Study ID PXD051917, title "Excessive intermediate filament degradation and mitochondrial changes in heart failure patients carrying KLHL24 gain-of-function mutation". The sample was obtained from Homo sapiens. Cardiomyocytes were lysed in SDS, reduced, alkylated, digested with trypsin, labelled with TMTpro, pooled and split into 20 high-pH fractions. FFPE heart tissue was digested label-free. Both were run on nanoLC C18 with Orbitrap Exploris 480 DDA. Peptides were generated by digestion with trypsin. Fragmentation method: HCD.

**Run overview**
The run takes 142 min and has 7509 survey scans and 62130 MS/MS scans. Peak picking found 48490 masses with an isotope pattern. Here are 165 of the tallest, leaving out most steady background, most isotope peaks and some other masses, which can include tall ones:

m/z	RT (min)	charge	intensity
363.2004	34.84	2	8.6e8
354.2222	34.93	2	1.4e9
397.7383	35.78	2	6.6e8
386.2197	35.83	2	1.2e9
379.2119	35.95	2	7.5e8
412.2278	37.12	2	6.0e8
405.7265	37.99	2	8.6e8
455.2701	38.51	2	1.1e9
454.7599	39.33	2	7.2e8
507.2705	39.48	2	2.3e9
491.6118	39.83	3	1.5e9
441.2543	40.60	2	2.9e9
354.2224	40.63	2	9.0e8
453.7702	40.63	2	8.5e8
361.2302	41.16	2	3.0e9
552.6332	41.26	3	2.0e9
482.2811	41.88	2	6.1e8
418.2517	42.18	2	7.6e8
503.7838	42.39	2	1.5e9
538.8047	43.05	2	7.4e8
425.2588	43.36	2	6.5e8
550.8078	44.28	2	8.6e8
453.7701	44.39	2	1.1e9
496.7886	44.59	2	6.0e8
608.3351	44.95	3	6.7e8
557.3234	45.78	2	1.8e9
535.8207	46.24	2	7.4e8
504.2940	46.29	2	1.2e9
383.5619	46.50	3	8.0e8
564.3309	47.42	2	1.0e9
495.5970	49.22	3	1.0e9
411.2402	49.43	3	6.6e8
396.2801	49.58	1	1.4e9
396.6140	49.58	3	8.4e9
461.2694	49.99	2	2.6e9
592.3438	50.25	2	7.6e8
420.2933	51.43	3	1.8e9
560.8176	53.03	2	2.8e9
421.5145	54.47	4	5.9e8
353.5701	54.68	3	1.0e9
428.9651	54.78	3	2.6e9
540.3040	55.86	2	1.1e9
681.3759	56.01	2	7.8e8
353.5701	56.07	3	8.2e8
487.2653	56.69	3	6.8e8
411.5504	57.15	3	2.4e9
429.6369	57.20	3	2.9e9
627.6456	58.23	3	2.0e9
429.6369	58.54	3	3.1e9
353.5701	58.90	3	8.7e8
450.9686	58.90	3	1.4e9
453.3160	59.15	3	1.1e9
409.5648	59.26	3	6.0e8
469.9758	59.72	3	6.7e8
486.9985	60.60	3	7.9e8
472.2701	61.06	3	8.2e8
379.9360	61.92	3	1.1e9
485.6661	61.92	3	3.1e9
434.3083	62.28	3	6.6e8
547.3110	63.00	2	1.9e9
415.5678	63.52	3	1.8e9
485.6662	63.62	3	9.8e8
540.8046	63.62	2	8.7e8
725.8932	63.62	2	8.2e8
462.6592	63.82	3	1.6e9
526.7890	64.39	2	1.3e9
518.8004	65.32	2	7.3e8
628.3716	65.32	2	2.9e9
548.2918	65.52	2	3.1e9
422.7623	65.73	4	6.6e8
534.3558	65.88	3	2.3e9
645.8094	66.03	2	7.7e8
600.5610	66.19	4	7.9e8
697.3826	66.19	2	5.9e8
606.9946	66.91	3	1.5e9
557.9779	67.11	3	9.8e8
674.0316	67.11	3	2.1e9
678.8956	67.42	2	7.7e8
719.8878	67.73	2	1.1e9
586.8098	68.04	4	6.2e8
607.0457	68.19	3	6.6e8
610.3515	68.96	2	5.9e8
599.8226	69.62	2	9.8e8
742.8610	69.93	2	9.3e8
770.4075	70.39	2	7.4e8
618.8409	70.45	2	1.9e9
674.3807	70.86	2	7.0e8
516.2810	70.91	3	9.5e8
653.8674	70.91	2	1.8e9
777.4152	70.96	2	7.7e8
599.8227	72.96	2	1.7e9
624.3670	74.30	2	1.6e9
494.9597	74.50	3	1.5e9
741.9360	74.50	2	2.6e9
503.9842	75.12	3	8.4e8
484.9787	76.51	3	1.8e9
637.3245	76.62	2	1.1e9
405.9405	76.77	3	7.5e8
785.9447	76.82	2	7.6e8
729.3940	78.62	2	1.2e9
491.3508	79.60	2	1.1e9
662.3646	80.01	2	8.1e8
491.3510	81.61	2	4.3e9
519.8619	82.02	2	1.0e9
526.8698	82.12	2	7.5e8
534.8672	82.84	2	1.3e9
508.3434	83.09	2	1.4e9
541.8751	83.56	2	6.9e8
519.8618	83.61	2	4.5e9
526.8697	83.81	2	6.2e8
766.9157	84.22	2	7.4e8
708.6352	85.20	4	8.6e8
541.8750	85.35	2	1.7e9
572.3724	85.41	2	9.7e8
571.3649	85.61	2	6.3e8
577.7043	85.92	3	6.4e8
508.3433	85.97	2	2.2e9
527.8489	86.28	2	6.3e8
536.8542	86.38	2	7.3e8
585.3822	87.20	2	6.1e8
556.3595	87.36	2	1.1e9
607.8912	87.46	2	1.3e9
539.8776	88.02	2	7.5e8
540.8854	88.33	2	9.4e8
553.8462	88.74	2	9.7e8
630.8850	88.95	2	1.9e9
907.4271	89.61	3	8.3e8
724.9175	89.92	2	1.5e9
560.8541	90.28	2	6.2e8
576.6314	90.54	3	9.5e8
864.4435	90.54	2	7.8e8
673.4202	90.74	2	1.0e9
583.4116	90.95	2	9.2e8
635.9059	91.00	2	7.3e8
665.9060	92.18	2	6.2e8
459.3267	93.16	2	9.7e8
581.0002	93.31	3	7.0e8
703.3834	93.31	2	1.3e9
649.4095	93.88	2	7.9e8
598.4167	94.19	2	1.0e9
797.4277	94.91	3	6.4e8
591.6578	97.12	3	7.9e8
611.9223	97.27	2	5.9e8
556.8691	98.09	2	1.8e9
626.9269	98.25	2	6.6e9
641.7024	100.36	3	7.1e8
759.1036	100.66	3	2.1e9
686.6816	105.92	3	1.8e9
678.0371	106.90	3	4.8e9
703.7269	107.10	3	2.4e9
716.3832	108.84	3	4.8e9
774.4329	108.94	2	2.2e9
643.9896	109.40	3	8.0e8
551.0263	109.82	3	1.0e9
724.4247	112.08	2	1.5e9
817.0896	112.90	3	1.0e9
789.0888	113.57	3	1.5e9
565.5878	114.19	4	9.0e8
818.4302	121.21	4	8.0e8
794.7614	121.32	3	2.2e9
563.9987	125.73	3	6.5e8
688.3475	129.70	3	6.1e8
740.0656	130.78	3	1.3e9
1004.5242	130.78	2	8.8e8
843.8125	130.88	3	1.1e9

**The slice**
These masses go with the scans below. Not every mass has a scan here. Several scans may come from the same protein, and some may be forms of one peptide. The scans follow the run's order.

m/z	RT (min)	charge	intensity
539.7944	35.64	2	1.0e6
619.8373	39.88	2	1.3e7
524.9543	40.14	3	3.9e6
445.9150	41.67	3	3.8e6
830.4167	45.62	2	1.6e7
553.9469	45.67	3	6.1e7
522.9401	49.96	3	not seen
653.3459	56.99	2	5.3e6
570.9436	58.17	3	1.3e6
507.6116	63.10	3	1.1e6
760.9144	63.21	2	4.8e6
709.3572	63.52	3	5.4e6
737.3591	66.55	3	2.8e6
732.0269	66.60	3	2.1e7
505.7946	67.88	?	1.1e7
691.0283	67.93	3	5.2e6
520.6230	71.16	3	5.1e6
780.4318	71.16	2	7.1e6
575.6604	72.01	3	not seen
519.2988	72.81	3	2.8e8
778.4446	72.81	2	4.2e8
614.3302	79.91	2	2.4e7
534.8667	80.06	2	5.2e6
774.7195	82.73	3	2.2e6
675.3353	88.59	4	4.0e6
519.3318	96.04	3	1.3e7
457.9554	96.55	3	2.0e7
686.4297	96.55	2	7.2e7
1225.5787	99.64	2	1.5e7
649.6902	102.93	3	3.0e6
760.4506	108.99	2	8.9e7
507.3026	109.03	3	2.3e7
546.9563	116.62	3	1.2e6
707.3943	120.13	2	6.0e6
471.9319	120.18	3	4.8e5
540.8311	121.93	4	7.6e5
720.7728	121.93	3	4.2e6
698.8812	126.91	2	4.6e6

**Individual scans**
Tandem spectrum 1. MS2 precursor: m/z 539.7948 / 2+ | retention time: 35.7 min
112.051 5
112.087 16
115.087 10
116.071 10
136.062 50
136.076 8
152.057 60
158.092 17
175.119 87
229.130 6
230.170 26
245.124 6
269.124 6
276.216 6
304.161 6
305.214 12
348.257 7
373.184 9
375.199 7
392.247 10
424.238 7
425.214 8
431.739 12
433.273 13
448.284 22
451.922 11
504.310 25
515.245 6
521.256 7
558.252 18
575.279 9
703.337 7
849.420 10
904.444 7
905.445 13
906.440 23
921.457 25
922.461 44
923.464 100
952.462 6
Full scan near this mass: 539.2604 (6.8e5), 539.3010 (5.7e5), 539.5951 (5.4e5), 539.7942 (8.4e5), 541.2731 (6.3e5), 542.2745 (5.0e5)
Call: (tmtpro)-AGAPSSER
Confidence in the match: 80%
Alternatives: (tmtpro)-QAEAAER (20%)
From: Pleckstrin homology domain-containing family G member 2 (PLEKHG2, Q9H7P9), if the peptide is right
Peak annotations under the best match: 175.12 = y(1), 504.31 = b(3), 558.25 = y(5)-NH3, 158.09 = y(1)-NH3, 112.09 = imm. R-NH3, 433.27 = b(2), 305.21 = tag ion, 373.18 = y(3)-H2O, 575.28 = y(5), 703.34 = y(7), 348.26 = a(1), 304.16 = y(2)

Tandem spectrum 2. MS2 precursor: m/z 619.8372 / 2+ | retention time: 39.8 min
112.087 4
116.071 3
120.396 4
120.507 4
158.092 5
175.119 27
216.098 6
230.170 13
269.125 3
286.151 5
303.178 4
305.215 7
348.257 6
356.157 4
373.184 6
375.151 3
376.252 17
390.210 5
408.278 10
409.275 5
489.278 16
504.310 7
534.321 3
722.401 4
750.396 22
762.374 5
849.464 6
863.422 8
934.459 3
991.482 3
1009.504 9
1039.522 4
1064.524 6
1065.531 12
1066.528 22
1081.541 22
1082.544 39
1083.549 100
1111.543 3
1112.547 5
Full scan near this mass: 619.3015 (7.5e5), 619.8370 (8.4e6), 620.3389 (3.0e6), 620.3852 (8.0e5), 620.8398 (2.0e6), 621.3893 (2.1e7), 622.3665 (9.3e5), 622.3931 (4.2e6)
Call: (tmtpro)-ATGSEVSQR
Confidence in the match: 99%
Alternatives: nothing close
From: Desmoplakin (DSP, P15924)
Peak annotations: 175.12 = y(1), 750.40 = b(5), 376.25 = b(1), 489.28 = y(4), 863.42 = y(8), 305.22 = tag ion, 849.46 = b(6), 373.18 = y(3)-NH3, 348.26 = a(1), 762.37 = y(7), 158.09 = y(1)-NH3, 390.21 = y(3), 286.15 = y(2)-NH3, 112.09 = imm. R-NH3, 722.40 = a(5), 303.18 = y(2), 375.15 = internal-TGSE, 534.32 = b(3)

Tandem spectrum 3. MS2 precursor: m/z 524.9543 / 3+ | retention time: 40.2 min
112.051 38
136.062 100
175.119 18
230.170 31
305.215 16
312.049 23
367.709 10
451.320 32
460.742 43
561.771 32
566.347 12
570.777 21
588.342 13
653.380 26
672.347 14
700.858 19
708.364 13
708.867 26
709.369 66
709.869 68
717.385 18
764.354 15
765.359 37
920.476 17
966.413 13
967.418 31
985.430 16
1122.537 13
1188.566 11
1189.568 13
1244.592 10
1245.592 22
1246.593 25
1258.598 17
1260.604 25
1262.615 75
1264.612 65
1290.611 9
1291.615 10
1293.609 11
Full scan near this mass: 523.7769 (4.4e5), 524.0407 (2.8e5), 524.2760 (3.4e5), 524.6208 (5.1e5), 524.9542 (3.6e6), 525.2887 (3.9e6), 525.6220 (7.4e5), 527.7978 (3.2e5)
Call: (tmtpro)-GRSEADSDK(tmtpro)
Confidence in the match: 99%
Alternatives: nothing close
From: Desmoplakin (DSP, P15924)
Peak annotations: 460.74 = b(6)++, 451.32 = y(1), 561.77 = b(8)++, 653.38 = y(3), 717.39 = b(4)-NH3, 920.48 = b(6), 305.22 = tag ion, 588.34 = b(3)-NH3, 1122.54 = b(8), 566.35 = y(2), 367.71 = b(4)++

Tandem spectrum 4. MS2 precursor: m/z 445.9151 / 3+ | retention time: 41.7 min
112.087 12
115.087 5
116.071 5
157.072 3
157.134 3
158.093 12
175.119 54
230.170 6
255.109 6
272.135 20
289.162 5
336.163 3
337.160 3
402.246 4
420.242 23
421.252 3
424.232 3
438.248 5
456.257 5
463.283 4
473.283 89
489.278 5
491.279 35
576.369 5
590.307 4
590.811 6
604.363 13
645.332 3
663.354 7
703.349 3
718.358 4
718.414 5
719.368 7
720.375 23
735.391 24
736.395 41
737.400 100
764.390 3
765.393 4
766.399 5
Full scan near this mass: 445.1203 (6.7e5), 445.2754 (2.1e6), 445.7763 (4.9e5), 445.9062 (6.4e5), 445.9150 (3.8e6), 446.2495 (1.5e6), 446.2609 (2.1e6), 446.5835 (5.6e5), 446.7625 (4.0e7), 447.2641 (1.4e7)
Call: (tmtpro)-ARAEDLNSR
Confidence in the match: 45%
Alternatives: (tmtpro)-NM(ox)PTVAGGLR (10%); (tmtpro)-ARAEDLSNR (5%); anything else (40%)
From: Transmembrane emp24 domain-containing protein 3 (TMED3, Q9Y3Q3), if the peptide is right
Peak annotations under the best match: 175.12 = y(1), 112.09 = imm. R-NH3, 158.09 = y(1)-NH3, 489.28 = y(4), 424.23 = b(5)++

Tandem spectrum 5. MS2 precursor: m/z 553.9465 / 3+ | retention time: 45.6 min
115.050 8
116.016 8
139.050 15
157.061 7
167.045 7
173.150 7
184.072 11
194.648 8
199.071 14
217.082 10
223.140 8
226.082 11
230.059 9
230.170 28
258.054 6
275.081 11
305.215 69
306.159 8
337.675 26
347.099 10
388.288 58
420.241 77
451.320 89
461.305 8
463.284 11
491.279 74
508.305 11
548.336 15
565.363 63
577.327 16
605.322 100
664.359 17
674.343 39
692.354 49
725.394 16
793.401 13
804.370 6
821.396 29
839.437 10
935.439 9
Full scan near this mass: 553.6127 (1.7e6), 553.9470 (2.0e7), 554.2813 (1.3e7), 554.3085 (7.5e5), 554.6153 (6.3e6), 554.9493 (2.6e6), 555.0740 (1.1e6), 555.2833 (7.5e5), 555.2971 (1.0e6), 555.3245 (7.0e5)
Call: (tmtpro)-DANSENC(cam)NK(tmtpro)
Confidence in the match: 99%
Alternatives: nothing close
From: Desmoplakin (DSP, P15924)
Peak annotations: 605.32 = b(3), 451.32 = y(1), 420.24 = b(1), 491.28 = b(2), 305.22 = tag ion, 565.36 = y(2), 692.35 = b(4), 674.34 = b(4)-H2O, 821.40 = b(5), 664.36 = a(4), 577.33 = a(3), 725.39 = y(3), 548.34 = y(2)-NH3, 199.07 = internal-SE-H2O, 793.40 = a(5), 275.08 = internal-NC(cam), 463.28 = a(2), 217.08 = internal-SE, 839.44 = y(4), 935.44 = b(6), 804.37 = b(5)-NH3

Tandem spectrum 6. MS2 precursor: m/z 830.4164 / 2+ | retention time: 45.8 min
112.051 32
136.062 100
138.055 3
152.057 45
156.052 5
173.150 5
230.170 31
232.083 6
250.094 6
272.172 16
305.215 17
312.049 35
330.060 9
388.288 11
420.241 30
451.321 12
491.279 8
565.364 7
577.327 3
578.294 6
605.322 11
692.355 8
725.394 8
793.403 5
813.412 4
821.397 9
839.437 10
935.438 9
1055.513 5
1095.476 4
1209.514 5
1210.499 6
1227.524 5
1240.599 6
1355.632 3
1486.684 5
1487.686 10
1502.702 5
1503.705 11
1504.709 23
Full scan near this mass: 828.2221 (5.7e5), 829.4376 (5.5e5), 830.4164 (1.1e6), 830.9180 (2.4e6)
The same neutral mass as scan 5, in a different charge state and at about the same time. Recurring here: that scan's b(3), b(4), b(5), b(6), y(1), y(2), y(3) and y(4).
Call: (tmtpro)-DANSENC(cam)NK(tmtpro)
Confidence in the match: 99%
Alternatives: nothing close
From: Desmoplakin (DSP, P15924)
Peak annotations: 420.24 = b(1), 305.22 = tag ion, 451.32 = y(1), 605.32 = b(3), 839.44 = y(4), 821.40 = b(5), 935.44 = b(6), 491.28 = b(2), 725.39 = y(3), 692.36 = b(4), 565.36 = y(2), 1240.60 = y(8), 793.40 = a(5), 1209.51 = b(8), 1055.51 = y(6), 1095.48 = b(7), 577.33 = a(3)

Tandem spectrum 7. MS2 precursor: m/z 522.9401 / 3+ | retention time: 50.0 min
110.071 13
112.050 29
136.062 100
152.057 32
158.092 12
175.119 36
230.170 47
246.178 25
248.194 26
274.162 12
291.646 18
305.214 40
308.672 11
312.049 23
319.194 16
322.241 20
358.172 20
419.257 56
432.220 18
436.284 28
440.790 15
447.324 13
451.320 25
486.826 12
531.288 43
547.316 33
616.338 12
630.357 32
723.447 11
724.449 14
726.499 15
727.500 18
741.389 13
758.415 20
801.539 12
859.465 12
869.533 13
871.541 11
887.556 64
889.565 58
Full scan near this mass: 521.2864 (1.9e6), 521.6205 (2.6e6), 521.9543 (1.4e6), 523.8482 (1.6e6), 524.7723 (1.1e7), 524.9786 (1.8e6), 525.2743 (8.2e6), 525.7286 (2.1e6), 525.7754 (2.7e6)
Call: (tmtpro)-NQC(cam)TQVVQER with an M+1 precursor
Confidence in the match: 99%
Alternatives: nothing close
From: Desmoplakin (DSP, P15924)
Peak annotations: 419.26 = b(1), 531.29 = y(4), 305.21 = tag ion, 175.12 = y(1), 547.32 = b(2), 630.36 = y(5), 758.42 = y(6), 432.22 = y(3), 741.39 = y(6)-NH3, 859.47 = y(7), 158.09 = y(1)-NH3

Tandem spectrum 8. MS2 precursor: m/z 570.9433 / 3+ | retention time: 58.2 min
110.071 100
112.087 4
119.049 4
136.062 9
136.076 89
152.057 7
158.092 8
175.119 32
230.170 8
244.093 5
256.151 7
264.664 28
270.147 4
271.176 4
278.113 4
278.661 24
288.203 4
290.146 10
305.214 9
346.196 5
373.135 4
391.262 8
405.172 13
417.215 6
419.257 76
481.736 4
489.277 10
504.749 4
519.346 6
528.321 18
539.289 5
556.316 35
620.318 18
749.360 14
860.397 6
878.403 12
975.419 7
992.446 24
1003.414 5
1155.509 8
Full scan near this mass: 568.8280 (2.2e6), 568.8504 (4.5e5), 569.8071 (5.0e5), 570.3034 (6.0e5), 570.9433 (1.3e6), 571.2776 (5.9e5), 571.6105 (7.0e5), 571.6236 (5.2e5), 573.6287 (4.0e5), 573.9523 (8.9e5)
Call: (tmtpro)-NHYNEEMSNLR
Confidence in the match: 99%
Alternatives: nothing close
From: Desmoplakin (DSP, P15924)
Peak annotations: 110.07 = imm. H, 136.08 = imm. Y, 419.26 = b(1), 556.32 = b(2), 175.12 = y(1), 278.66 = b(2)++, 992.45 = y(8), 528.32 = a(2), 620.32 = y(5), 749.36 = y(6), 878.40 = y(7), 489.28 = y(4), 305.21 = tag ion, 391.26 = a(1), 158.09 = y(1)-NH3, 1155.51 = y(9), 975.42 = y(8)-NH3, 860.40 = y(7)-H2O, 417.22 = b(4)++, 539.29 = b(2)-NH3, 244.09 = internal-NE, 288.20 = y(2), 481.74 = b(5)++, 112.09 = imm. R-NH3, 271.18 = y(2)-NH3, 373.14 = internal-NEE, 278.11 = internal-YN, 270.15 = b(2)-NH3++

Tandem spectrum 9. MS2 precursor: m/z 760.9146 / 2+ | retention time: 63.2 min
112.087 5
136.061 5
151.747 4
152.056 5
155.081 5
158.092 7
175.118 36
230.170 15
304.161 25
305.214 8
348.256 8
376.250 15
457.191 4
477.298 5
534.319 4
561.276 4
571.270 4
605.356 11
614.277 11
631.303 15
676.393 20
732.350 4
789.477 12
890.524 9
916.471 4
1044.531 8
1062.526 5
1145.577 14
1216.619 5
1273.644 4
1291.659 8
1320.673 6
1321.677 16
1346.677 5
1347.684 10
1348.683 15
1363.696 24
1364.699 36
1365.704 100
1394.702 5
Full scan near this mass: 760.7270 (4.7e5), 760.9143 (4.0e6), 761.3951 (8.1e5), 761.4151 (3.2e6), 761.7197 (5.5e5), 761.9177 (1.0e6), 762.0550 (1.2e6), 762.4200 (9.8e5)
Call: (tmtpro)-ATGAALTPTEER
Confidence in the match: 99%
Alternatives: nothing close
From: Unconventional myosin-IXb (MYO9B, Q13459)
Peak annotations: 175.12 = y(1), 304.16 = y(2), 676.39 = b(5), 631.30 = y(5), 376.25 = b(1), 1145.58 = y(11), 789.48 = b(6), 605.36 = b(4), 614.28 = y(5)-NH3, 890.52 = b(7), 348.26 = a(1), 305.21 = tag ion, 1044.53 = y(10), 158.09 = y(1)-NH3, 477.30 = b(2), 112.09 = imm. R-NH3, 534.32 = b(3), 732.35 = y(6), 916.47 = y(8), 457.19 = internal-PTEE

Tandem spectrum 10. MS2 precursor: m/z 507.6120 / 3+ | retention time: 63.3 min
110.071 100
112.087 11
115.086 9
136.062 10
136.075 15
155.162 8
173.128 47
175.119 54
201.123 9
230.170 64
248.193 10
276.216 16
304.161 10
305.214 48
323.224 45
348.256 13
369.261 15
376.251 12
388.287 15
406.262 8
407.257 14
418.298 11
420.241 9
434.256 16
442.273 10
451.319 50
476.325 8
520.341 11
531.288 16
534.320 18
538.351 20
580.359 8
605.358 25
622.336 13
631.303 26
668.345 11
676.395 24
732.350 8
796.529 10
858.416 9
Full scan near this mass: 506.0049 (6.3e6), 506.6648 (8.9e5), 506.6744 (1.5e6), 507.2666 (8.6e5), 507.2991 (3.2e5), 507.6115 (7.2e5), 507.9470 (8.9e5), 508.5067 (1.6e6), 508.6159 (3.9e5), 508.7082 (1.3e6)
The same neutral mass as scan 9, in a different charge state and at about the same time. Shared peaks include that scan's b(1), b(3), b(4), b(5), y(1), y(2), y(5) and y(6).
Call: (tmtpro)-ATGAALTPTEER
Confidence in the match: 99%
Alternatives: nothing close
From: Unconventional myosin-IXb (MYO9B, Q13459)
Peak annotations: 175.12 = y(1), 305.21 = tag ion, 631.30 = y(5), 605.36 = b(4), 676.40 = b(5), 534.32 = b(3), 348.26 = a(1), 376.25 = b(1), 112.09 = imm. R-NH3, 304.16 = y(2), 732.35 = y(6)

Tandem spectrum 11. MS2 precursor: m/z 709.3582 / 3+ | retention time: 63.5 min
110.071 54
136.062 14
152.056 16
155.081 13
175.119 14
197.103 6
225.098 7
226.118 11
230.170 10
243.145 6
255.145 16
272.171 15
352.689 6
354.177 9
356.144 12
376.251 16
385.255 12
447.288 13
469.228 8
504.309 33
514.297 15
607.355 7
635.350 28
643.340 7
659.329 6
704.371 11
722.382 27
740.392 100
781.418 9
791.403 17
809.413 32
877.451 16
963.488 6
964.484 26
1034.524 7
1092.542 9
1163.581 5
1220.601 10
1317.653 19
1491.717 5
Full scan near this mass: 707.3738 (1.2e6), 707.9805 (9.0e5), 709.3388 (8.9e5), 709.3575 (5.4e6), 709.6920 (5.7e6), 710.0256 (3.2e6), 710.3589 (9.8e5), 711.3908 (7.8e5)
Call: (tmtpro)-AAGMSSPGAQSHPEELPR
Confidence in the match: 99%
Alternatives: nothing close
From: Unconventional myosin-IXb (MYO9B, Q13459)
Peak annotations: 740.39 = y(6), 110.07 = imm. H, 504.31 = b(3), 809.41 = b(6), 635.35 = b(4), 722.38 = b(5), 964.48 = y(8), 1317.65 = y(12), 791.40 = b(6)-H2O, 376.25 = b(1), 255.15 = y(2)-NH3, 877.45 = y(7), 272.17 = y(2), 514.30 = y(4), 175.12 = y(1), 155.08 = internal-PG, 447.29 = b(2), 385.26 = y(3), 356.14 = internal-PEE, 704.37 = b(5)-H2O, 226.12 = internal-PGA, 1220.60 = y(11), 354.18 = internal-PGAQ, 781.42 = a(6), 1092.54 = y(9), 469.23 = internal-PEEL, 607.36 = a(4), 1034.52 = b(9), 643.34 = y(5), 225.10 = internal-SH, 659.33 = y(12)++, 963.49 = b(8), 197.10 = internal-SH-CO, 1163.58 = y(10), 1491.72 = y(14)

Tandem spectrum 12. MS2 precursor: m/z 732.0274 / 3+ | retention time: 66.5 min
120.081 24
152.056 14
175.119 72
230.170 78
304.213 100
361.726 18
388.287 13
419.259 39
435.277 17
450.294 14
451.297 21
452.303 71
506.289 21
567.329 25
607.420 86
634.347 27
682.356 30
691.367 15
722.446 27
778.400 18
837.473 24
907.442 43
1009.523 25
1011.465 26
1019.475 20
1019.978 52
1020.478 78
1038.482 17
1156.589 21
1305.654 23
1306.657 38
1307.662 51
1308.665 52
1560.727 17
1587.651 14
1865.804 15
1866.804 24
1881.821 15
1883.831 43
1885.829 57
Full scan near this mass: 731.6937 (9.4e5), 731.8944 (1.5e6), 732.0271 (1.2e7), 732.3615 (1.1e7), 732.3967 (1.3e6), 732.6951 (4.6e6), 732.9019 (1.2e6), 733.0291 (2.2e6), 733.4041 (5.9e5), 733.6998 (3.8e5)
Call: (tmtpro)-NSQGSEMFGDDDK(tmtpro)R
Confidence in the match: 99%
Alternatives: nothing close
From: Desmoplakin (DSP, P15924)
Peak annotations: 304.21 = y(2)++, 607.42 = y(2), 1020.48 = b(7)-H2O, 175.12 = y(1), 907.44 = b(6), 419.26 = b(1), 722.45 = y(3), 634.35 = b(3), 1009.52 = y(6), 120.08 = imm. F, 837.47 = y(4), 1156.59 = y(7), 506.29 = b(2), 361.73 = y(3)++, 778.40 = b(5), 1560.73 = y(11), 1038.48 = b(7), 691.37 = b(4), 1587.65 = b(12)

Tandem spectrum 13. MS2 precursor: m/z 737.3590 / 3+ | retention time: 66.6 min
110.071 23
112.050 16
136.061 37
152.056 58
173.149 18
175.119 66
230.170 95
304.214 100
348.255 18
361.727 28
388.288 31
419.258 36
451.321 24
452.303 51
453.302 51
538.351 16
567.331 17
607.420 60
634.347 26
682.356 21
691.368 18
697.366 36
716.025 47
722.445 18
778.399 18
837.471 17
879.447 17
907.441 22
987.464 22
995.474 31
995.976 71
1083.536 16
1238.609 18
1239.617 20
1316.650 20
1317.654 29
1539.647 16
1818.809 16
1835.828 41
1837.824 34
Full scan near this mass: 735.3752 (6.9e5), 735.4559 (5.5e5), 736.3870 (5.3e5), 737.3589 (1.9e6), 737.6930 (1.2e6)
Relative to scan 12, this peptide measures about 15.99 Da heavier. The peaks in common include that scan's b(5), b(6), y(1), y(2), y(2)++, y(3), y(3)++ and y(4).
Call: (tmtpro)-NSQGSEM(ox)FGDDDK(tmtpro)R
Confidence in the match: 99%
Alternatives: nothing close
From: Desmoplakin (DSP, P15924)
Peak annotations: 304.21 = y(2)++, 175.12 = y(1), 607.42 = y(2), 716.03 = precursor-CH4SO+++, 419.26 = b(1), 361.73 = y(3)++, 634.35 = b(3), 907.44 = b(6), 778.40 = b(5), 722.45 = y(3), 691.37 = b(4), 879.45 = a(6), 837.47 = y(4), 1539.65 = b(12)-CH4SO

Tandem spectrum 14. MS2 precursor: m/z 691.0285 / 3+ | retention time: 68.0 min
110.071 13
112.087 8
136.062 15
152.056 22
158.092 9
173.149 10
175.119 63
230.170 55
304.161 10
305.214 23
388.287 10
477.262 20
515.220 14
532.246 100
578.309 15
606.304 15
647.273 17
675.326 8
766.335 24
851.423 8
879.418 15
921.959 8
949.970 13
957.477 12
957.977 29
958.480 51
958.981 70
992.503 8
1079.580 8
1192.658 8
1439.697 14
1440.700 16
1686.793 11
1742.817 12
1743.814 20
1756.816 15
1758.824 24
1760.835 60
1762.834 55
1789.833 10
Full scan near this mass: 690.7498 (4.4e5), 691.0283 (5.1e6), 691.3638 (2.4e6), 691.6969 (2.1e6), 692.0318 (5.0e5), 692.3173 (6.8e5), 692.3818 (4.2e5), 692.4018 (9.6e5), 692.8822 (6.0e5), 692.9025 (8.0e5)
Call: (tmtpro)-GDEC(cam)ILK(tmtpro)DNNER
Confidence in the match: 99%
Alternatives: nothing close
From: Desmoplakin (DSP, P15924)
Peak annotations: 532.25 = y(4), 175.12 = y(1), 766.34 = b(4), 305.21 = tag ion, 477.26 = b(2), 647.27 = y(5), 606.30 = b(3), 578.31 = a(3), 879.42 = b(5), 515.22 = y(4)-NH3, 304.16 = y(2), 158.09 = y(1)-NH3, 1079.58 = y(6), 851.42 = a(5), 992.50 = b(6), 1192.66 = y(7), 112.09 = imm. R-NH3

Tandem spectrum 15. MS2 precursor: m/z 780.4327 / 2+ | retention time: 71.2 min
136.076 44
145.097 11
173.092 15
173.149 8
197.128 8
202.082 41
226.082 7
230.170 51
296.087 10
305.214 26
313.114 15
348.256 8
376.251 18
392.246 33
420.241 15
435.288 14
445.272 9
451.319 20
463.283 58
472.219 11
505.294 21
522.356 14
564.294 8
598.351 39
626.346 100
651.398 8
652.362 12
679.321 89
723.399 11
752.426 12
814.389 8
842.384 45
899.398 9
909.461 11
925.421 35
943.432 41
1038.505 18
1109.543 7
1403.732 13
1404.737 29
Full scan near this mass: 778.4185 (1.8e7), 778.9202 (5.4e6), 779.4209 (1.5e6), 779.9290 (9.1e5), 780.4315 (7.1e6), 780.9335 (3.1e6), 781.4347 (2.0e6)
Call: (tmtpro)-AEFQEEAK(tmtpro)
Confidence in the match: 90%
Alternatives: nothing close
From: Desmoplakin (DSP, P15924)
Peak annotations: 305.21 = tag ion, 505.29 = b(2), 451.32 = y(1), 376.25 = b(1), 1038.51 = b(6), 522.36 = y(2), 652.36 = b(3), 909.46 = b(5), 651.40 = y(3), 348.26 = a(1), 1109.54 = b(7)

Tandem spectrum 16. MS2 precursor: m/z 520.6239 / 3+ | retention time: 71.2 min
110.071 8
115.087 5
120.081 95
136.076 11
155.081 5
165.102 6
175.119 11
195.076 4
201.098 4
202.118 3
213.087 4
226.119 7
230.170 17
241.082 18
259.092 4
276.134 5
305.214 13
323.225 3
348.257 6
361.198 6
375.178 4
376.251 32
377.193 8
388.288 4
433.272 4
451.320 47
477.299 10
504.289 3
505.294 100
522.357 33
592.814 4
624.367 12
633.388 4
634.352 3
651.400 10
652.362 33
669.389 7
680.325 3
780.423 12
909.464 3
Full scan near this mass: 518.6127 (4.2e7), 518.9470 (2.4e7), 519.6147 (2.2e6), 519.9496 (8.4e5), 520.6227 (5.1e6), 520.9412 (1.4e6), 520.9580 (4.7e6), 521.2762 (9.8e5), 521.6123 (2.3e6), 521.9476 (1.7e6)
Same neutral mass as scan 15, in a different charge state and at about the same time. The peaks in common include scan 15's b(1), b(2), b(3), b(5), y(1), y(2) and y(3).
Call: (tmtpro)-AEFQEEAK(tmtpro)
Confidence in the match: 99%
Alternatives: nothing close
From: Desmoplakin (DSP, P15924)
Peak annotations: 505.29 = b(2), 120.08 = imm. F, 451.32 = y(1), 522.36 = y(2), 652.36 = b(3), 376.25 = b(1), 241.08 = internal-EE-H2O, 305.21 = tag ion, 624.37 = a(3), 780.42 = b(4), 477.30 = a(2), 651.40 = y(3), 348.26 = a(1), 276.13 = internal-FQ, 633.39 = y(3)-H2O, 259.09 = internal-EE, 592.81 = y(7)++, 909.46 = b(5), 634.35 = b(3)-H2O

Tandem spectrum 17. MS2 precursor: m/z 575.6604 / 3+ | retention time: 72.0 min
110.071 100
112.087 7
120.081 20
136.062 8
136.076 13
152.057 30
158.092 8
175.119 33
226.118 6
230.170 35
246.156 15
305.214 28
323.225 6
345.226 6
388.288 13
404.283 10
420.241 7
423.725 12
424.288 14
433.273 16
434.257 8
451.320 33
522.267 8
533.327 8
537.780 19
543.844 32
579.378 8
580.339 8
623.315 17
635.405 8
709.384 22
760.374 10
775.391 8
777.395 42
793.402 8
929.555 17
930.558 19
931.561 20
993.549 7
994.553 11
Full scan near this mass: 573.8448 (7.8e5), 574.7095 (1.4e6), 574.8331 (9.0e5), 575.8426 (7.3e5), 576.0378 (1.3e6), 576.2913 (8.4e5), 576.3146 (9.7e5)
Call: (tmtpro)-VEEDIQQQK(tmtpro)
Confidence in the match: 99%
Alternatives: nothing close
From: Desmoplakin (DSP, P15924)
Peak annotations: 777.40 = b(4), 451.32 = y(1), 305.21 = tag ion, 931.56 = y(5)-NH3, 404.28 = b(1), 533.33 = b(2), 579.38 = y(2)
Likely interfering peptide: (tmtpro)-QFEHLDPQNQHTFEAR/4 at m/z 576.04, with 175.12 = y(1), 246.16 = y(2), 522.27 = y(4), 580.34 = b(2), 623.32 = y(5), 709.38 = b(3), 760.37 = y(6)

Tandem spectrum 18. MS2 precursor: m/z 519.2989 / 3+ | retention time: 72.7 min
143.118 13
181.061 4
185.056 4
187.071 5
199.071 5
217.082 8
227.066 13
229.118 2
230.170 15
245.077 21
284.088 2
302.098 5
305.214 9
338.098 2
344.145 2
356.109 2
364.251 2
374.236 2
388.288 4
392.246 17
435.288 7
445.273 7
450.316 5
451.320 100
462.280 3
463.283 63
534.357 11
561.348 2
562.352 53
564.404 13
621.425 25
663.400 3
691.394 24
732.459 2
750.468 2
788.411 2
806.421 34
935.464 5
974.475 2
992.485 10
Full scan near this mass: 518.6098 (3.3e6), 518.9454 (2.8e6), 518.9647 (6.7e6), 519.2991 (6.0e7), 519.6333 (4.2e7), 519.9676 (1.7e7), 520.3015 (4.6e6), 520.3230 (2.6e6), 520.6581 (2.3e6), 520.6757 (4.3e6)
Call: (tmtpro)-SAVEDEGLK(tmtpro)
Confidence in the match: 99%
Alternatives: nothing close
From: Heat shock 70 kDa protein 1A (HSPA1A, P0DMV8)
Peak annotations: 451.32 = y(1), 463.28 = b(2), 562.35 = b(3), 806.42 = b(5), 621.43 = y(3), 691.39 = b(4), 245.08 = internal-ED, 392.25 = b(1), 227.07 = internal-ED-H2O, 564.40 = y(2), 534.36 = a(3), 992.49 = b(7), 305.21 = tag ion, 217.08 = internal-ED-CO, 435.29 = a(2), 445.27 = b(2)-H2O, 302.10 = internal-DEG, 187.07 = internal-EG, 935.46 = b(6), 663.40 = a(4), 284.09 = internal-DEG-H2O, 788.41 = b(5)-H2O, 750.47 = y(4), 364.25 = a(1), 344.15 = internal-VED, 229.12 = internal-VE, 974.48 = b(7)-H2O, 732.46 = y(4)-H2O

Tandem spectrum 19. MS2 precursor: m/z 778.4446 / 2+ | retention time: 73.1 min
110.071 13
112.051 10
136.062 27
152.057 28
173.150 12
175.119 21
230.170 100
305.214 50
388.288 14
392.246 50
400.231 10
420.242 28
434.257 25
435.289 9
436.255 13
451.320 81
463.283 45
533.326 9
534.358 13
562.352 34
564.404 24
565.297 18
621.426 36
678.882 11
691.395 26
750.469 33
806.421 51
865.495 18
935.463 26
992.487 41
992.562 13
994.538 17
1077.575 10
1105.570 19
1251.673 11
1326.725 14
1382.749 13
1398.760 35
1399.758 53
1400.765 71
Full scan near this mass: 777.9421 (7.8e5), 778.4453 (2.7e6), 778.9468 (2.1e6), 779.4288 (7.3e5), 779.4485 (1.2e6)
Same neutral mass as scan 18, at another charge and at about the same time. Shared peaks include that scan's b(4), b(5), b(6), b(7), y(1), y(2), y(3) and y(4).
Call: (tmtpro)-SAVEDEGLK(tmtpro)
Confidence in the match: 99%
Alternatives: nothing close
From: Heat shock 70 kDa protein 1A (HSPA1A, P0DMV8)
Peak annotations: 451.32 = y(1), 806.42 = b(5), 305.21 = tag ion, 392.25 = b(1), 463.28 = b(2), 992.49 = b(7), 621.43 = y(3), 562.35 = b(3), 750.47 = y(4), 935.46 = b(6), 691.40 = b(4), 564.40 = y(2), 1105.57 = b(8), 865.50 = y(5), 994.54 = y(6), 534.36 = a(3), 1077.58 = a(8), 435.29 = a(2)

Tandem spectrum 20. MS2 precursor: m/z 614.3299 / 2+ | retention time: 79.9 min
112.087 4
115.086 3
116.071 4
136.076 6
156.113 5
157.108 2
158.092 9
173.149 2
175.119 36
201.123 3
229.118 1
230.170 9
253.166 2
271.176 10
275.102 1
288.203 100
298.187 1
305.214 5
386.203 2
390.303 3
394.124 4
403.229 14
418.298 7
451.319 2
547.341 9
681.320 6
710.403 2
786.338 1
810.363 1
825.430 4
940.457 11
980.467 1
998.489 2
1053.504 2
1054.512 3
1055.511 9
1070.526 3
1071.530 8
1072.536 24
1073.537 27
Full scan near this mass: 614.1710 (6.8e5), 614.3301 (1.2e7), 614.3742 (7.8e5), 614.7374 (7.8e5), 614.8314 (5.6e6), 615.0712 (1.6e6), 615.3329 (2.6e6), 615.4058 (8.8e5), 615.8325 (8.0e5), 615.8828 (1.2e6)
Call: (tmtpro)-LEYDDLR
Confidence in the match: 99%
Alternatives: nothing close
From: Desmoplakin (DSP, P15924)
Peak annotations: 288.20 = y(2), 175.12 = y(1), 403.23 = y(3), 940.46 = b(5), 271.18 = y(2)-NH3, 547.34 = b(2), 158.09 = y(1)-NH3, 418.30 = b(1), 681.32 = y(5), 136.08 = imm. Y, 305.21 = tag ion, 825.43 = b(4), 394.12 = internal-YDD, 112.09 = imm. R-NH3, 390.30 = a(1), 201.12 = internal-DL-CO, 386.20 = y(3)-NH3, 710.40 = b(3), 157.11 = y(1)-H2O, 229.12 = internal-DL, 810.36 = y(6)

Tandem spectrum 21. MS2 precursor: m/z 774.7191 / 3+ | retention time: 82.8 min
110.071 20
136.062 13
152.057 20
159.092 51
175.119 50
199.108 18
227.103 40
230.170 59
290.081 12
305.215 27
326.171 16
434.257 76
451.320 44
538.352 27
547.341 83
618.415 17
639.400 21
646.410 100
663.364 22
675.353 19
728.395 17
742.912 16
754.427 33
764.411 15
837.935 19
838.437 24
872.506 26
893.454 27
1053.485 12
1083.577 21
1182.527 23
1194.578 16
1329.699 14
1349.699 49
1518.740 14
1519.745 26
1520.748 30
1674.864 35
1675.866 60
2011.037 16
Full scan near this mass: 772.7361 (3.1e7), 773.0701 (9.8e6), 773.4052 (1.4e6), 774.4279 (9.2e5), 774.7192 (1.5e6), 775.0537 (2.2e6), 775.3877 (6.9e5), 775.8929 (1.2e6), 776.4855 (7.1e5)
Call: (tmtpro)-ETQTEC(cam)EWTVDTSK(tmtpro)
Confidence in the match: 99%
Alternatives: nothing close
From: Desmoplakin (DSP, P15924)
Peak annotations: 434.26 = b(1), 159.09 = imm. W, 451.32 = y(1), 754.43 = y(4), 538.35 = y(2), 893.45 = b(5), 305.22 = tag ion, 1182.53 = b(7), 663.36 = b(3), 639.40 = y(3), 764.41 = b(4), 1053.49 = b(6)
Likely interfering peptide: (tmtpro)-ELVPEVPEEQGSK(tmtpro)DR/3 at m/z 774.09, with 175.12 = y(1), 547.34 = b(2), 646.41 = b(3), 872.51 = b(5), 1349.70 = y(9), 1674.86 = y(12)

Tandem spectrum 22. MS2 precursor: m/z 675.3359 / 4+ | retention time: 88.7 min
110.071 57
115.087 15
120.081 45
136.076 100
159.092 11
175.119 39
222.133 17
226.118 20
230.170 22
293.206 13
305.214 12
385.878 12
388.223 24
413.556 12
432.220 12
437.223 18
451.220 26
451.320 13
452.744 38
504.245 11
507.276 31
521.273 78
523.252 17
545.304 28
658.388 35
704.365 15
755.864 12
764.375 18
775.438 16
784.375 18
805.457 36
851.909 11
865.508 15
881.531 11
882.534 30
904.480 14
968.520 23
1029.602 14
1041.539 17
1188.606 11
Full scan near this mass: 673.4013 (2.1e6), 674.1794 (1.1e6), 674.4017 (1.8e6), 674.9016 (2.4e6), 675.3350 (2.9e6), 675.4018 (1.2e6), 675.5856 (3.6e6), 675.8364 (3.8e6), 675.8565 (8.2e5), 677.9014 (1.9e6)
Call: (tmtpro)-RAQDEHPQEDGYYFLLQER
Confidence in the match: 99%
Alternatives: nothing close
From: Unconventional myosin-IXb (MYO9B, Q13459)
Peak annotations: 136.08 = imm. Y, 521.27 = b(6)++, 110.07 = imm. H, 120.08 = imm. F, 175.12 = y(1), 452.74 = b(5)++, 805.46 = y(6), 658.39 = y(5), 545.30 = y(4), 388.22 = b(4)++, 968.52 = y(7), 226.12 = internal-PQ, 784.38 = b(11)++, 1041.54 = b(6), 523.25 = b(11)+++, 775.44 = b(4), 904.48 = b(5), 432.22 = y(3), 305.21 = tag ion, 755.86 = b(10)++, 504.25 = b(10)+++, 1188.61 = y(9)

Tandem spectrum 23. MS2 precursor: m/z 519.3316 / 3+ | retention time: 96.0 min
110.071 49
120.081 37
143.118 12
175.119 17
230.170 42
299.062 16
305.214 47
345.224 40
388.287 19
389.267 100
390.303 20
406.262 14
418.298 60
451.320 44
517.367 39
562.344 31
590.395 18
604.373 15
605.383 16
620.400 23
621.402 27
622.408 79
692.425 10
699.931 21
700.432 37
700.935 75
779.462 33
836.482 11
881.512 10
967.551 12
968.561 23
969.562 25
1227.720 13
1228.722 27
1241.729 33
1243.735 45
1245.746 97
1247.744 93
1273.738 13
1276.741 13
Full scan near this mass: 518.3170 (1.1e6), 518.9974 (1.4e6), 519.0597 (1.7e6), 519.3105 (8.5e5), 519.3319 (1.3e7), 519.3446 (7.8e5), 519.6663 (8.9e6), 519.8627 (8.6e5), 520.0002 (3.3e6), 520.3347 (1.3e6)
Call: (tmtpro)-LVFDGLRK(tmtpro)
Confidence in the match: 99%
Alternatives: nothing close
From: Desmoplakin (DSP, P15924)
Peak annotations: 389.27 = y(4)++, 418.30 = b(1), 305.21 = tag ion, 451.32 = y(1), 517.37 = b(2), 120.08 = imm. F, 779.46 = b(4), 390.30 = a(1), 590.40 = y(2)-NH3, 836.48 = b(5)

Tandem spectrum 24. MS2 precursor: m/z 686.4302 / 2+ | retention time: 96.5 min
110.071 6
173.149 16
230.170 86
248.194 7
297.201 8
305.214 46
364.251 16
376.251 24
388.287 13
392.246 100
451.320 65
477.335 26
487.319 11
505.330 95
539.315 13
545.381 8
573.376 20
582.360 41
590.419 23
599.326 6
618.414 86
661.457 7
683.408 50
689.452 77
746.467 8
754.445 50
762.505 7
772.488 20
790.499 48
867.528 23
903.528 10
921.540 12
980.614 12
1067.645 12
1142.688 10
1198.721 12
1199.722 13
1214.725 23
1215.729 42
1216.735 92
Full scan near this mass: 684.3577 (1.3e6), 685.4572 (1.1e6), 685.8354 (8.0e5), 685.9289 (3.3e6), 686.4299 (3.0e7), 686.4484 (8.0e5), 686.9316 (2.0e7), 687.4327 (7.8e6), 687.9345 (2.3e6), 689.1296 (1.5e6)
Call: (tmtpro)-SLLATMK(tmtpro)
Confidence in the match: 99%
Alternatives: nothing close
From: Desmoplakin (DSP, P15924)
Peak annotations: 392.25 = b(1), 505.33 = b(2), 618.41 = b(3), 689.45 = b(4), 451.32 = y(1), 683.41 = y(3), 754.45 = y(4), 790.50 = b(5), 305.21 = tag ion, 582.36 = y(2), 477.34 = a(2), 867.53 = y(5), 590.42 = a(3), 772.49 = b(5)-H2O, 364.25 = a(1), 921.54 = b(6), 980.61 = y(6), 487.32 = b(2)-H2O, 903.53 = b(6)-H2O, 762.51 = a(5), 661.46 = a(4)

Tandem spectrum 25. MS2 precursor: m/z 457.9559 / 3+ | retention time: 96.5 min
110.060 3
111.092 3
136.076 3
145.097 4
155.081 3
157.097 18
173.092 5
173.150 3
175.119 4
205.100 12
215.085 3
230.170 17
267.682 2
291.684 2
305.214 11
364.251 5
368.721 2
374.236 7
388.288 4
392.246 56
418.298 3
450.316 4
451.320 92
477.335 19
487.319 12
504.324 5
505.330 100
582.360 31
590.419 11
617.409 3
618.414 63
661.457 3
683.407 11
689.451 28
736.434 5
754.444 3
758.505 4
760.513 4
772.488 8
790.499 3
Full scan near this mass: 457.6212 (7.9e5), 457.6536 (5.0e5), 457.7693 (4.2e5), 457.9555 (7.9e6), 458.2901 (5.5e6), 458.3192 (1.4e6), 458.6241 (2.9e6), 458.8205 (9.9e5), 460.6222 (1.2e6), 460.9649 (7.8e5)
The same neutral mass as scan 24, in a different charge state and at about the same time. Recurring here: scan 24's b(2), b(3), b(4), b(5), y(1), y(2), y(3) and y(4).
Call: (tmtpro)-SLLATMK(tmtpro)
Confidence in the match: 99%
Alternatives: nothing close
From: Desmoplakin (DSP, P15924)
Peak annotations: 505.33 = b(2), 451.32 = y(1), 618.41 = b(3), 392.25 = b(1), 582.36 = y(2), 689.45 = b(4), 477.34 = a(2), 487.32 = b(2)-H2O, 683.41 = y(3), 590.42 = a(3), 305.21 = tag ion, 772.49 = b(5)-H2O, 736.43 = y(4)-H2O, 173.09 = internal-AT, 364.25 = a(1), 145.10 = internal-AT-CO, 790.50 = b(5), 661.46 = a(4), 754.44 = y(4), 155.08 = internal-AT-H2O, 291.68 = y(2)++, 368.72 = y(4)-H2O++

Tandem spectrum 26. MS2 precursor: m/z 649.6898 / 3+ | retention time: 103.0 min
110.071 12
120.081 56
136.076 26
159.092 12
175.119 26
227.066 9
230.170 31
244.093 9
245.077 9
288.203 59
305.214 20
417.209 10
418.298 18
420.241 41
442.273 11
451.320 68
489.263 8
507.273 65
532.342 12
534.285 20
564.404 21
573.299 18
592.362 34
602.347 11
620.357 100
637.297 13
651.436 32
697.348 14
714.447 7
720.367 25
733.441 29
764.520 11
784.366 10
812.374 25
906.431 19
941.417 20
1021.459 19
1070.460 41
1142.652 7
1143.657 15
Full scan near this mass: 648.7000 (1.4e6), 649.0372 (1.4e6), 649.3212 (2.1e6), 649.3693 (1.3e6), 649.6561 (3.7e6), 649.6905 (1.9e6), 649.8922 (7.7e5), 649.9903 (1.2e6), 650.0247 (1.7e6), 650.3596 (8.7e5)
Call: (tmtpro)-N(deam)NYDEEIISLK(tmtpro)
Confidence in the match: 98%
Alternatives: nothing close
From: Desmoplakin (DSP, P15924)
Peak annotations: 451.32 = y(1), 420.24 = b(1), 1070.46 = b(6), 651.44 = y(3), 136.08 = imm. Y, 812.37 = b(4), 564.40 = y(2), 941.42 = b(5), 534.29 = b(2), 305.21 = tag ion, 697.35 = b(3), 764.52 = y(4)

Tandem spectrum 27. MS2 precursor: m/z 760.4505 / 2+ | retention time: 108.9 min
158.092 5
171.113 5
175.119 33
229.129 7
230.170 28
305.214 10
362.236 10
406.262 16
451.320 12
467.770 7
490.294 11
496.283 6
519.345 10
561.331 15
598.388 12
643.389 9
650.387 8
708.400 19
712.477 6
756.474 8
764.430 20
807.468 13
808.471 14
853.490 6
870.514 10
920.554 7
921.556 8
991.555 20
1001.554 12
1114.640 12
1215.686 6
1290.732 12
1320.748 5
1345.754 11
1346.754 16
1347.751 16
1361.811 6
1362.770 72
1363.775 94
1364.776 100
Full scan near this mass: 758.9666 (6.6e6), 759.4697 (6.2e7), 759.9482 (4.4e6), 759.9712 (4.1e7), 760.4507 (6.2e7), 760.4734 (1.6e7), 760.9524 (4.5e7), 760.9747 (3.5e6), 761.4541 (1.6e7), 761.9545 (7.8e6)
Call: (tmtpro)-TLMNLGGLAVAR
Confidence in the match: 99%
Alternatives: nothing close
From: Transgelin-2 (TAGLN2, P37802)
Peak annotations: 175.12 = y(1), 991.56 = b(7), 764.43 = b(4), 406.26 = b(1), 1001.55 = y(10), 1114.64 = y(11), 870.51 = y(9), 519.35 = b(2), 305.21 = tag ion, 643.39 = y(7), 756.47 = y(8), 650.39 = b(3), 229.13 = y(2)-NH3, 853.49 = y(9)-NH3, 158.09 = y(1)-NH3
Likely interfering peptide: (tmtpro)-GQAFVIFK(tmtpro)/2 at m/z 759.47, with 451.32 = y(1), 490.29 = b(2), 561.33 = b(3), 598.39 = y(2), 708.40 = b(4), 807.47 = b(5), 920.55 = b(6)

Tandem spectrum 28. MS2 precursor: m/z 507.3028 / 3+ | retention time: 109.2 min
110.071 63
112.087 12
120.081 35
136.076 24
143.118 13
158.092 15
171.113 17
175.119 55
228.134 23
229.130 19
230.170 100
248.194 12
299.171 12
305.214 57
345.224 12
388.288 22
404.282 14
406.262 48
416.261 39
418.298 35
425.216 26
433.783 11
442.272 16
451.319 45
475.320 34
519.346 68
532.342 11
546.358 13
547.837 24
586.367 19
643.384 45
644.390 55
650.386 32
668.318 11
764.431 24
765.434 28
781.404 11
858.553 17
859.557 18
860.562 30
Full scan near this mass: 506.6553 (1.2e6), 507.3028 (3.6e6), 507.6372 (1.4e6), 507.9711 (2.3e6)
The same neutral mass as scan 27, in a different charge state and at about the same time. The peaks in common include that scan's b(1), b(2), b(3), b(4), y(1) and y(7).
Call: (tmtpro)-TLMNLGGLAVAR
Confidence in the match: 99%
Alternatives: nothing close
From: Transgelin-2 (TAGLN2, P37802)
Peak annotations: 519.35 = b(2), 305.21 = tag ion, 175.12 = y(1), 406.26 = b(1), 643.38 = y(7), 416.26 = y(4), 650.39 = b(3), 764.43 = b(4), 228.13 = internal-LGG, 586.37 = y(6), 229.13 = y(2)-NH3, 158.09 = y(1)-NH3, 345.22 = y(3), 112.09 = imm. R-NH3, 299.17 = internal-GGLA

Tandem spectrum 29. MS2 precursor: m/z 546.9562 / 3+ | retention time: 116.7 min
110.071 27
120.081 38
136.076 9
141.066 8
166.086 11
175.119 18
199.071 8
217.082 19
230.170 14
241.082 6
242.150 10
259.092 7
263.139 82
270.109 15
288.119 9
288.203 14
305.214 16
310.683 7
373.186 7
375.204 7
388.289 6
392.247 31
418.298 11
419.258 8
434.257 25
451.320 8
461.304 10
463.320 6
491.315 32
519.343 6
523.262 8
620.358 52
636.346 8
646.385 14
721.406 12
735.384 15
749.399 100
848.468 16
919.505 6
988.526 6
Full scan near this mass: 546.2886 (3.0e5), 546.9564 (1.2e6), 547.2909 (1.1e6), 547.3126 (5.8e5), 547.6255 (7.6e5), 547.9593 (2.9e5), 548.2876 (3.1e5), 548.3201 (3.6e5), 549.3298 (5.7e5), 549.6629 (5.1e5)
Call: (tmtpro)-SVEEVASEIQPF
Confidence in the match: 99%
Alternatives: nothing close
From: Desmoplakin (DSP, P15924)
Peak annotations: 749.40 = b(4), 263.14 = y(2), 620.36 = b(3), 120.08 = imm. F, 491.32 = b(2), 392.25 = b(1), 217.08 = internal-SE, 848.47 = b(5), 305.21 = tag ion, 270.11 = internal-ASE-H2O, 721.41 = a(4), 166.09 = y(1), 242.15 = internal-IQ, 288.12 = internal-ASE, 199.07 = internal-SE-H2O, 373.19 = y(3)-H2O, 259.09 = internal-EE, 241.08 = internal-EE-H2O, 919.51 = b(6), 463.32 = a(2), 988.53 = b(7)-H2O

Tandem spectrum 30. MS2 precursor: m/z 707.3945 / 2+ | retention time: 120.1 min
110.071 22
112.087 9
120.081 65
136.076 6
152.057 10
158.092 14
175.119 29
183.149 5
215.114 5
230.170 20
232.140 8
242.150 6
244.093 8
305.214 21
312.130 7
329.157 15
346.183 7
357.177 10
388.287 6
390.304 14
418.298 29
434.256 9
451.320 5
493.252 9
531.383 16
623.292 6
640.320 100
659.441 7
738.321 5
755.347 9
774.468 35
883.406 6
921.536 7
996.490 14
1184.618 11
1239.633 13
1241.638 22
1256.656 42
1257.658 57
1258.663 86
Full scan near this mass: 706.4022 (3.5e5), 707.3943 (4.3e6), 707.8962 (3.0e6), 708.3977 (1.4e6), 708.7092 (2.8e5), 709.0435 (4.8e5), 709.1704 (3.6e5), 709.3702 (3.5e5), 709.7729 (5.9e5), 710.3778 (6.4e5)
Call: (tmtpro)-LLQDFFNGR
Confidence in the match: 99%
Alternatives: nothing close
From: Heat shock 70 kDa protein 1A (HSPA1A, P0DMV8)
Peak annotations: 640.32 = y(5), 120.08 = imm. F, 774.47 = b(4), 175.12 = y(1), 418.30 = b(1), 305.21 = tag ion, 531.38 = b(2), 329.16 = y(3)-NH3, 996.49 = y(8), 390.30 = a(1), 158.09 = y(1)-NH3, 357.18 = internal-LQD, 493.25 = y(4), 112.09 = imm. R-NH3, 755.35 = y(6), 244.09 = internal-QD, 232.14 = y(2), 921.54 = b(5), 346.18 = y(3), 659.44 = b(3), 883.41 = y(7), 242.15 = internal-LQ, 623.29 = y(5)-NH3, 738.32 = y(6)-NH3, 215.11 = y(2)-NH3

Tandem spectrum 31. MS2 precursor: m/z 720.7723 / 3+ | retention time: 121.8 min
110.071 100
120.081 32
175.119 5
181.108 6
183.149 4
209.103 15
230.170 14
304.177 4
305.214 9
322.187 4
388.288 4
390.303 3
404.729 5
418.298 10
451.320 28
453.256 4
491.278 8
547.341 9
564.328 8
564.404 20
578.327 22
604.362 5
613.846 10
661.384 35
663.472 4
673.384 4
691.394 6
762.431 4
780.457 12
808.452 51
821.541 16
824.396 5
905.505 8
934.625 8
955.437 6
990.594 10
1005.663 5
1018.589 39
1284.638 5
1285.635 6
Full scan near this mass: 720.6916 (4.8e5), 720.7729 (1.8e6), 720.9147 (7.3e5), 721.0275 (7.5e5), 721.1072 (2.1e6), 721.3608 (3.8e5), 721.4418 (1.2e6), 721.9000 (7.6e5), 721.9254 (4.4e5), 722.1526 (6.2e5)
Call: (tmtpro)-LENFPIHAITGVLK(tmtpro)
Confidence in the match: 99%
Alternatives: nothing close
From: Unconventional myosin-IXb (MYO9B, Q13459)
Peak annotations: 110.07 = imm. H, 808.45 = b(4), 1018.59 = b(6), 661.38 = b(3), 120.08 = imm. F, 451.32 = y(1), 578.33 = b(7)++, 564.40 = y(2), 821.54 = y(5), 209.10 = internal-HA, 780.46 = a(4), 418.30 = b(1), 613.85 = b(8)++, 990.59 = a(6), 305.21 = tag ion, 547.34 = b(2), 905.51 = b(5), 934.63 = y(6), 181.11 = internal-HA-CO, 1005.66 = y(7), 663.47 = y(3), 322.19 = internal-IHA, 390.30 = a(1)

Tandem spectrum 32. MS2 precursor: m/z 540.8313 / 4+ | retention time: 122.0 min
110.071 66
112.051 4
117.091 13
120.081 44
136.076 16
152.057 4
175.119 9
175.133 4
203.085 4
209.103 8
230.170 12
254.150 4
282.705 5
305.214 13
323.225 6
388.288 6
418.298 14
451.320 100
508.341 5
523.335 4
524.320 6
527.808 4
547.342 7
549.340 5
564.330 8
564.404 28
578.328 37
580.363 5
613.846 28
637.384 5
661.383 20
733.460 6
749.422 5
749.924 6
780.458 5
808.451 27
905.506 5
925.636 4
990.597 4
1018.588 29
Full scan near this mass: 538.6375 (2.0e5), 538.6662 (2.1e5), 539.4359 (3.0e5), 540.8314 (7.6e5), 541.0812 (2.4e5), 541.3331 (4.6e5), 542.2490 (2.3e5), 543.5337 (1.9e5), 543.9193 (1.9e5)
The same neutral mass as scan 31, in a different charge state and at about the same time. The peaks in common include that scan's b(3), b(4), b(5), b(6), b(7)++, b(8)++, y(1) and y(2).
Call: (tmtpro)-LENFPIHAITGVLK(tmtpro)
Confidence in the match: 99%
Alternatives: nothing close
From: Unconventional myosin-IXb (MYO9B, Q13459)
Peak annotations: 451.32 = y(1), 110.07 = imm. H, 120.08 = imm. F, 578.33 = b(7)++, 1018.59 = b(6), 564.40 = y(2), 613.85 = b(8)++, 808.45 = b(4), 661.38 = b(3), 418.30 = b(1), 305.21 = tag ion, 209.10 = internal-HA, 547.34 = b(2), 749.92 = b(11)++ M+1, 282.71 = y(2)++, 780.46 = a(4), 905.51 = b(5), 749.42 = b(11)++, 990.60 = a(6)

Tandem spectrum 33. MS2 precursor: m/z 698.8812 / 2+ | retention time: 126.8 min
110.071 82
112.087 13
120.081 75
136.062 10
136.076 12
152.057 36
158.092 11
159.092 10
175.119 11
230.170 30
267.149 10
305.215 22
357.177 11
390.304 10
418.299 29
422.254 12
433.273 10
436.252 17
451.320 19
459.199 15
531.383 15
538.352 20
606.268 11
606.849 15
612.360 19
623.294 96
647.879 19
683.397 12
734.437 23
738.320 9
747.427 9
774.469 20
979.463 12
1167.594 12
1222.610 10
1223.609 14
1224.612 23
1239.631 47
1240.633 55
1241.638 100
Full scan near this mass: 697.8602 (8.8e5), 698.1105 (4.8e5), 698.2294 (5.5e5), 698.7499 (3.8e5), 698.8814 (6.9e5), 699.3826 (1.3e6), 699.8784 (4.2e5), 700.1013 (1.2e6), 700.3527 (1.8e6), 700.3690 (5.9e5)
Relative to scan 30, this peptide measures about 17.03 Da lighter. Recurring here: that scan's b(1), b(2), b(4) and y(1). Shifted by that mass: scan 30's y(5) to 623.29, y(6) to 738.32, y(8) to 979.46.
Call: (tmtpro)-LLQDFFN(-nh3)GR
Confidence in the match: 70%
Alternatives: anything else (30%)
From: Heat shock 70 kDa protein 1A (HSPA1A, P0DMV8), if the peptide is right
Peak annotations: 623.29 = y(5), 120.08 = imm. F, 418.30 = b(1), 305.22 = tag ion, 774.47 = b(4), 459.20 = y(4)-NH3, 531.38 = b(2), 112.09 = imm. R-NH3, 979.46 = y(8), 357.18 = internal-LQD, 158.09 = y(1)-NH3, 175.12 = y(1), 606.27 = y(5)-NH3, 390.30 = a(1), 738.32 = y(6)

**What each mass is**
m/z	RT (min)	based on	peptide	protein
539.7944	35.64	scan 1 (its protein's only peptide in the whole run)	(tmtpro)-AGAPSSER (uncertain)	PLEKHG2, if the peptide is right (rests on one peptide)
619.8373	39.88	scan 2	(tmtpro)-ATGSEVSQR	DSP
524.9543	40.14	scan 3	(tmtpro)-GRSEADSDK(tmtpro)	DSP
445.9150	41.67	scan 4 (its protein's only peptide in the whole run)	(tmtpro)-ARAEDLNSR (only a guess)	TMED3, if the peptide is right (rests on one peptide)
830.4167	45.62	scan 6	(tmtpro)-DANSENC(cam)NK(tmtpro)	DSP
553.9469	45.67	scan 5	(tmtpro)-DANSENC(cam)NK(tmtpro)	DSP
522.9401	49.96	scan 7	(tmtpro)-NQC(cam)TQVVQER with an M+1 precursor	DSP
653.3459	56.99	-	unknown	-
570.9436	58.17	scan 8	(tmtpro)-NHYNEEMSNLR	DSP
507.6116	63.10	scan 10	(tmtpro)-ATGAALTPTEER	MYO9B
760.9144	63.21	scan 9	(tmtpro)-ATGAALTPTEER	MYO9B
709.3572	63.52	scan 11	(tmtpro)-AAGMSSPGAQSHPEELPR	MYO9B
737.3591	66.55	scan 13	(tmtpro)-NSQGSEM(ox)FGDDDK(tmtpro)R	DSP
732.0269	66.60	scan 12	(tmtpro)-NSQGSEMFGDDDK(tmtpro)R	DSP
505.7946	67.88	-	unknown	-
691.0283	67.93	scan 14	(tmtpro)-GDEC(cam)ILK(tmtpro)DNNER	DSP
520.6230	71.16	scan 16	(tmtpro)-AEFQEEAK(tmtpro)	DSP
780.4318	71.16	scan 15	(tmtpro)-AEFQEEAK(tmtpro)	DSP
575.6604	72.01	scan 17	(tmtpro)-VEEDIQQQK(tmtpro)	DSP
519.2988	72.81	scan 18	(tmtpro)-SAVEDEGLK(tmtpro)	HSPA1A
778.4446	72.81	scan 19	(tmtpro)-SAVEDEGLK(tmtpro)	HSPA1A
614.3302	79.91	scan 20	(tmtpro)-LEYDDLR	DSP
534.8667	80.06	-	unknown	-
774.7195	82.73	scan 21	(tmtpro)-ETQTEC(cam)EWTVDTSK(tmtpro)	DSP
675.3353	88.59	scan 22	(tmtpro)-RAQDEHPQEDGYYFLLQER	MYO9B
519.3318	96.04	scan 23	(tmtpro)-LVFDGLRK(tmtpro)	DSP
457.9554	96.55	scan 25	(tmtpro)-SLLATMK(tmtpro)	DSP
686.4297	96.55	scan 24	(tmtpro)-SLLATMK(tmtpro)	DSP
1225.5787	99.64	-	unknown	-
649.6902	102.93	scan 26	(tmtpro)-N(deam)NYDEEIISLK(tmtpro)	DSP
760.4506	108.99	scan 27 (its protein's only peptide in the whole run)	(tmtpro)-TLMNLGGLAVAR	TAGLN2 (rests on one peptide)
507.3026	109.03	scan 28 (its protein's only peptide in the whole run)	(tmtpro)-TLMNLGGLAVAR	TAGLN2 (rests on one peptide)
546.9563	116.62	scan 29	(tmtpro)-SVEEVASEIQPF	DSP
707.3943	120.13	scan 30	(tmtpro)-LLQDFFNGR	HSPA1A
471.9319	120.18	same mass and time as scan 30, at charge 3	(tmtpro)-LLQDFFNGR	HSPA1A
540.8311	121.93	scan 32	(tmtpro)-LENFPIHAITGVLK(tmtpro)	MYO9B
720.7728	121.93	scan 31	(tmtpro)-LENFPIHAITGVLK(tmtpro)	MYO9B
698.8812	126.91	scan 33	(tmtpro)-LLQDFFN(-nh3)GR (uncertain)	HSPA1A, if the peptide is right

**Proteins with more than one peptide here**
- Scans 2, 3, 5, 6, 7, 8, 12, 13, 14, 15, 16, 17, 20, 21, 23, 24, 25, 26 and 29: 15 peptides of Desmoplakin (DSP, P15924). These scans cover residues 479-490, 593-606, 823-829, 1046-1054, 1197-1207, 1332-1339, 1353-1363, 1426-1443, 1729-1735, 1737-1745, 1803-1812, 1952-1973 and 2000-2011 of its 2871 residues.
- Scans 9, 10, 11, 22, 31 and 32: 4 peptides of Unconventional myosin-IXb (MYO9B, Q13459). These scans cover residues 94-112, 712-729, 1340-1351 and 1759-1772 of its 2157 residues.
- Scans 18, 19 and 30: 2 peptides of Heat shock 70 kDa protein 1A (HSPA1A, P0DMV8). These scans cover residues 349-357 and 551-559 of its 641 residues. Scan 33 may belong here too.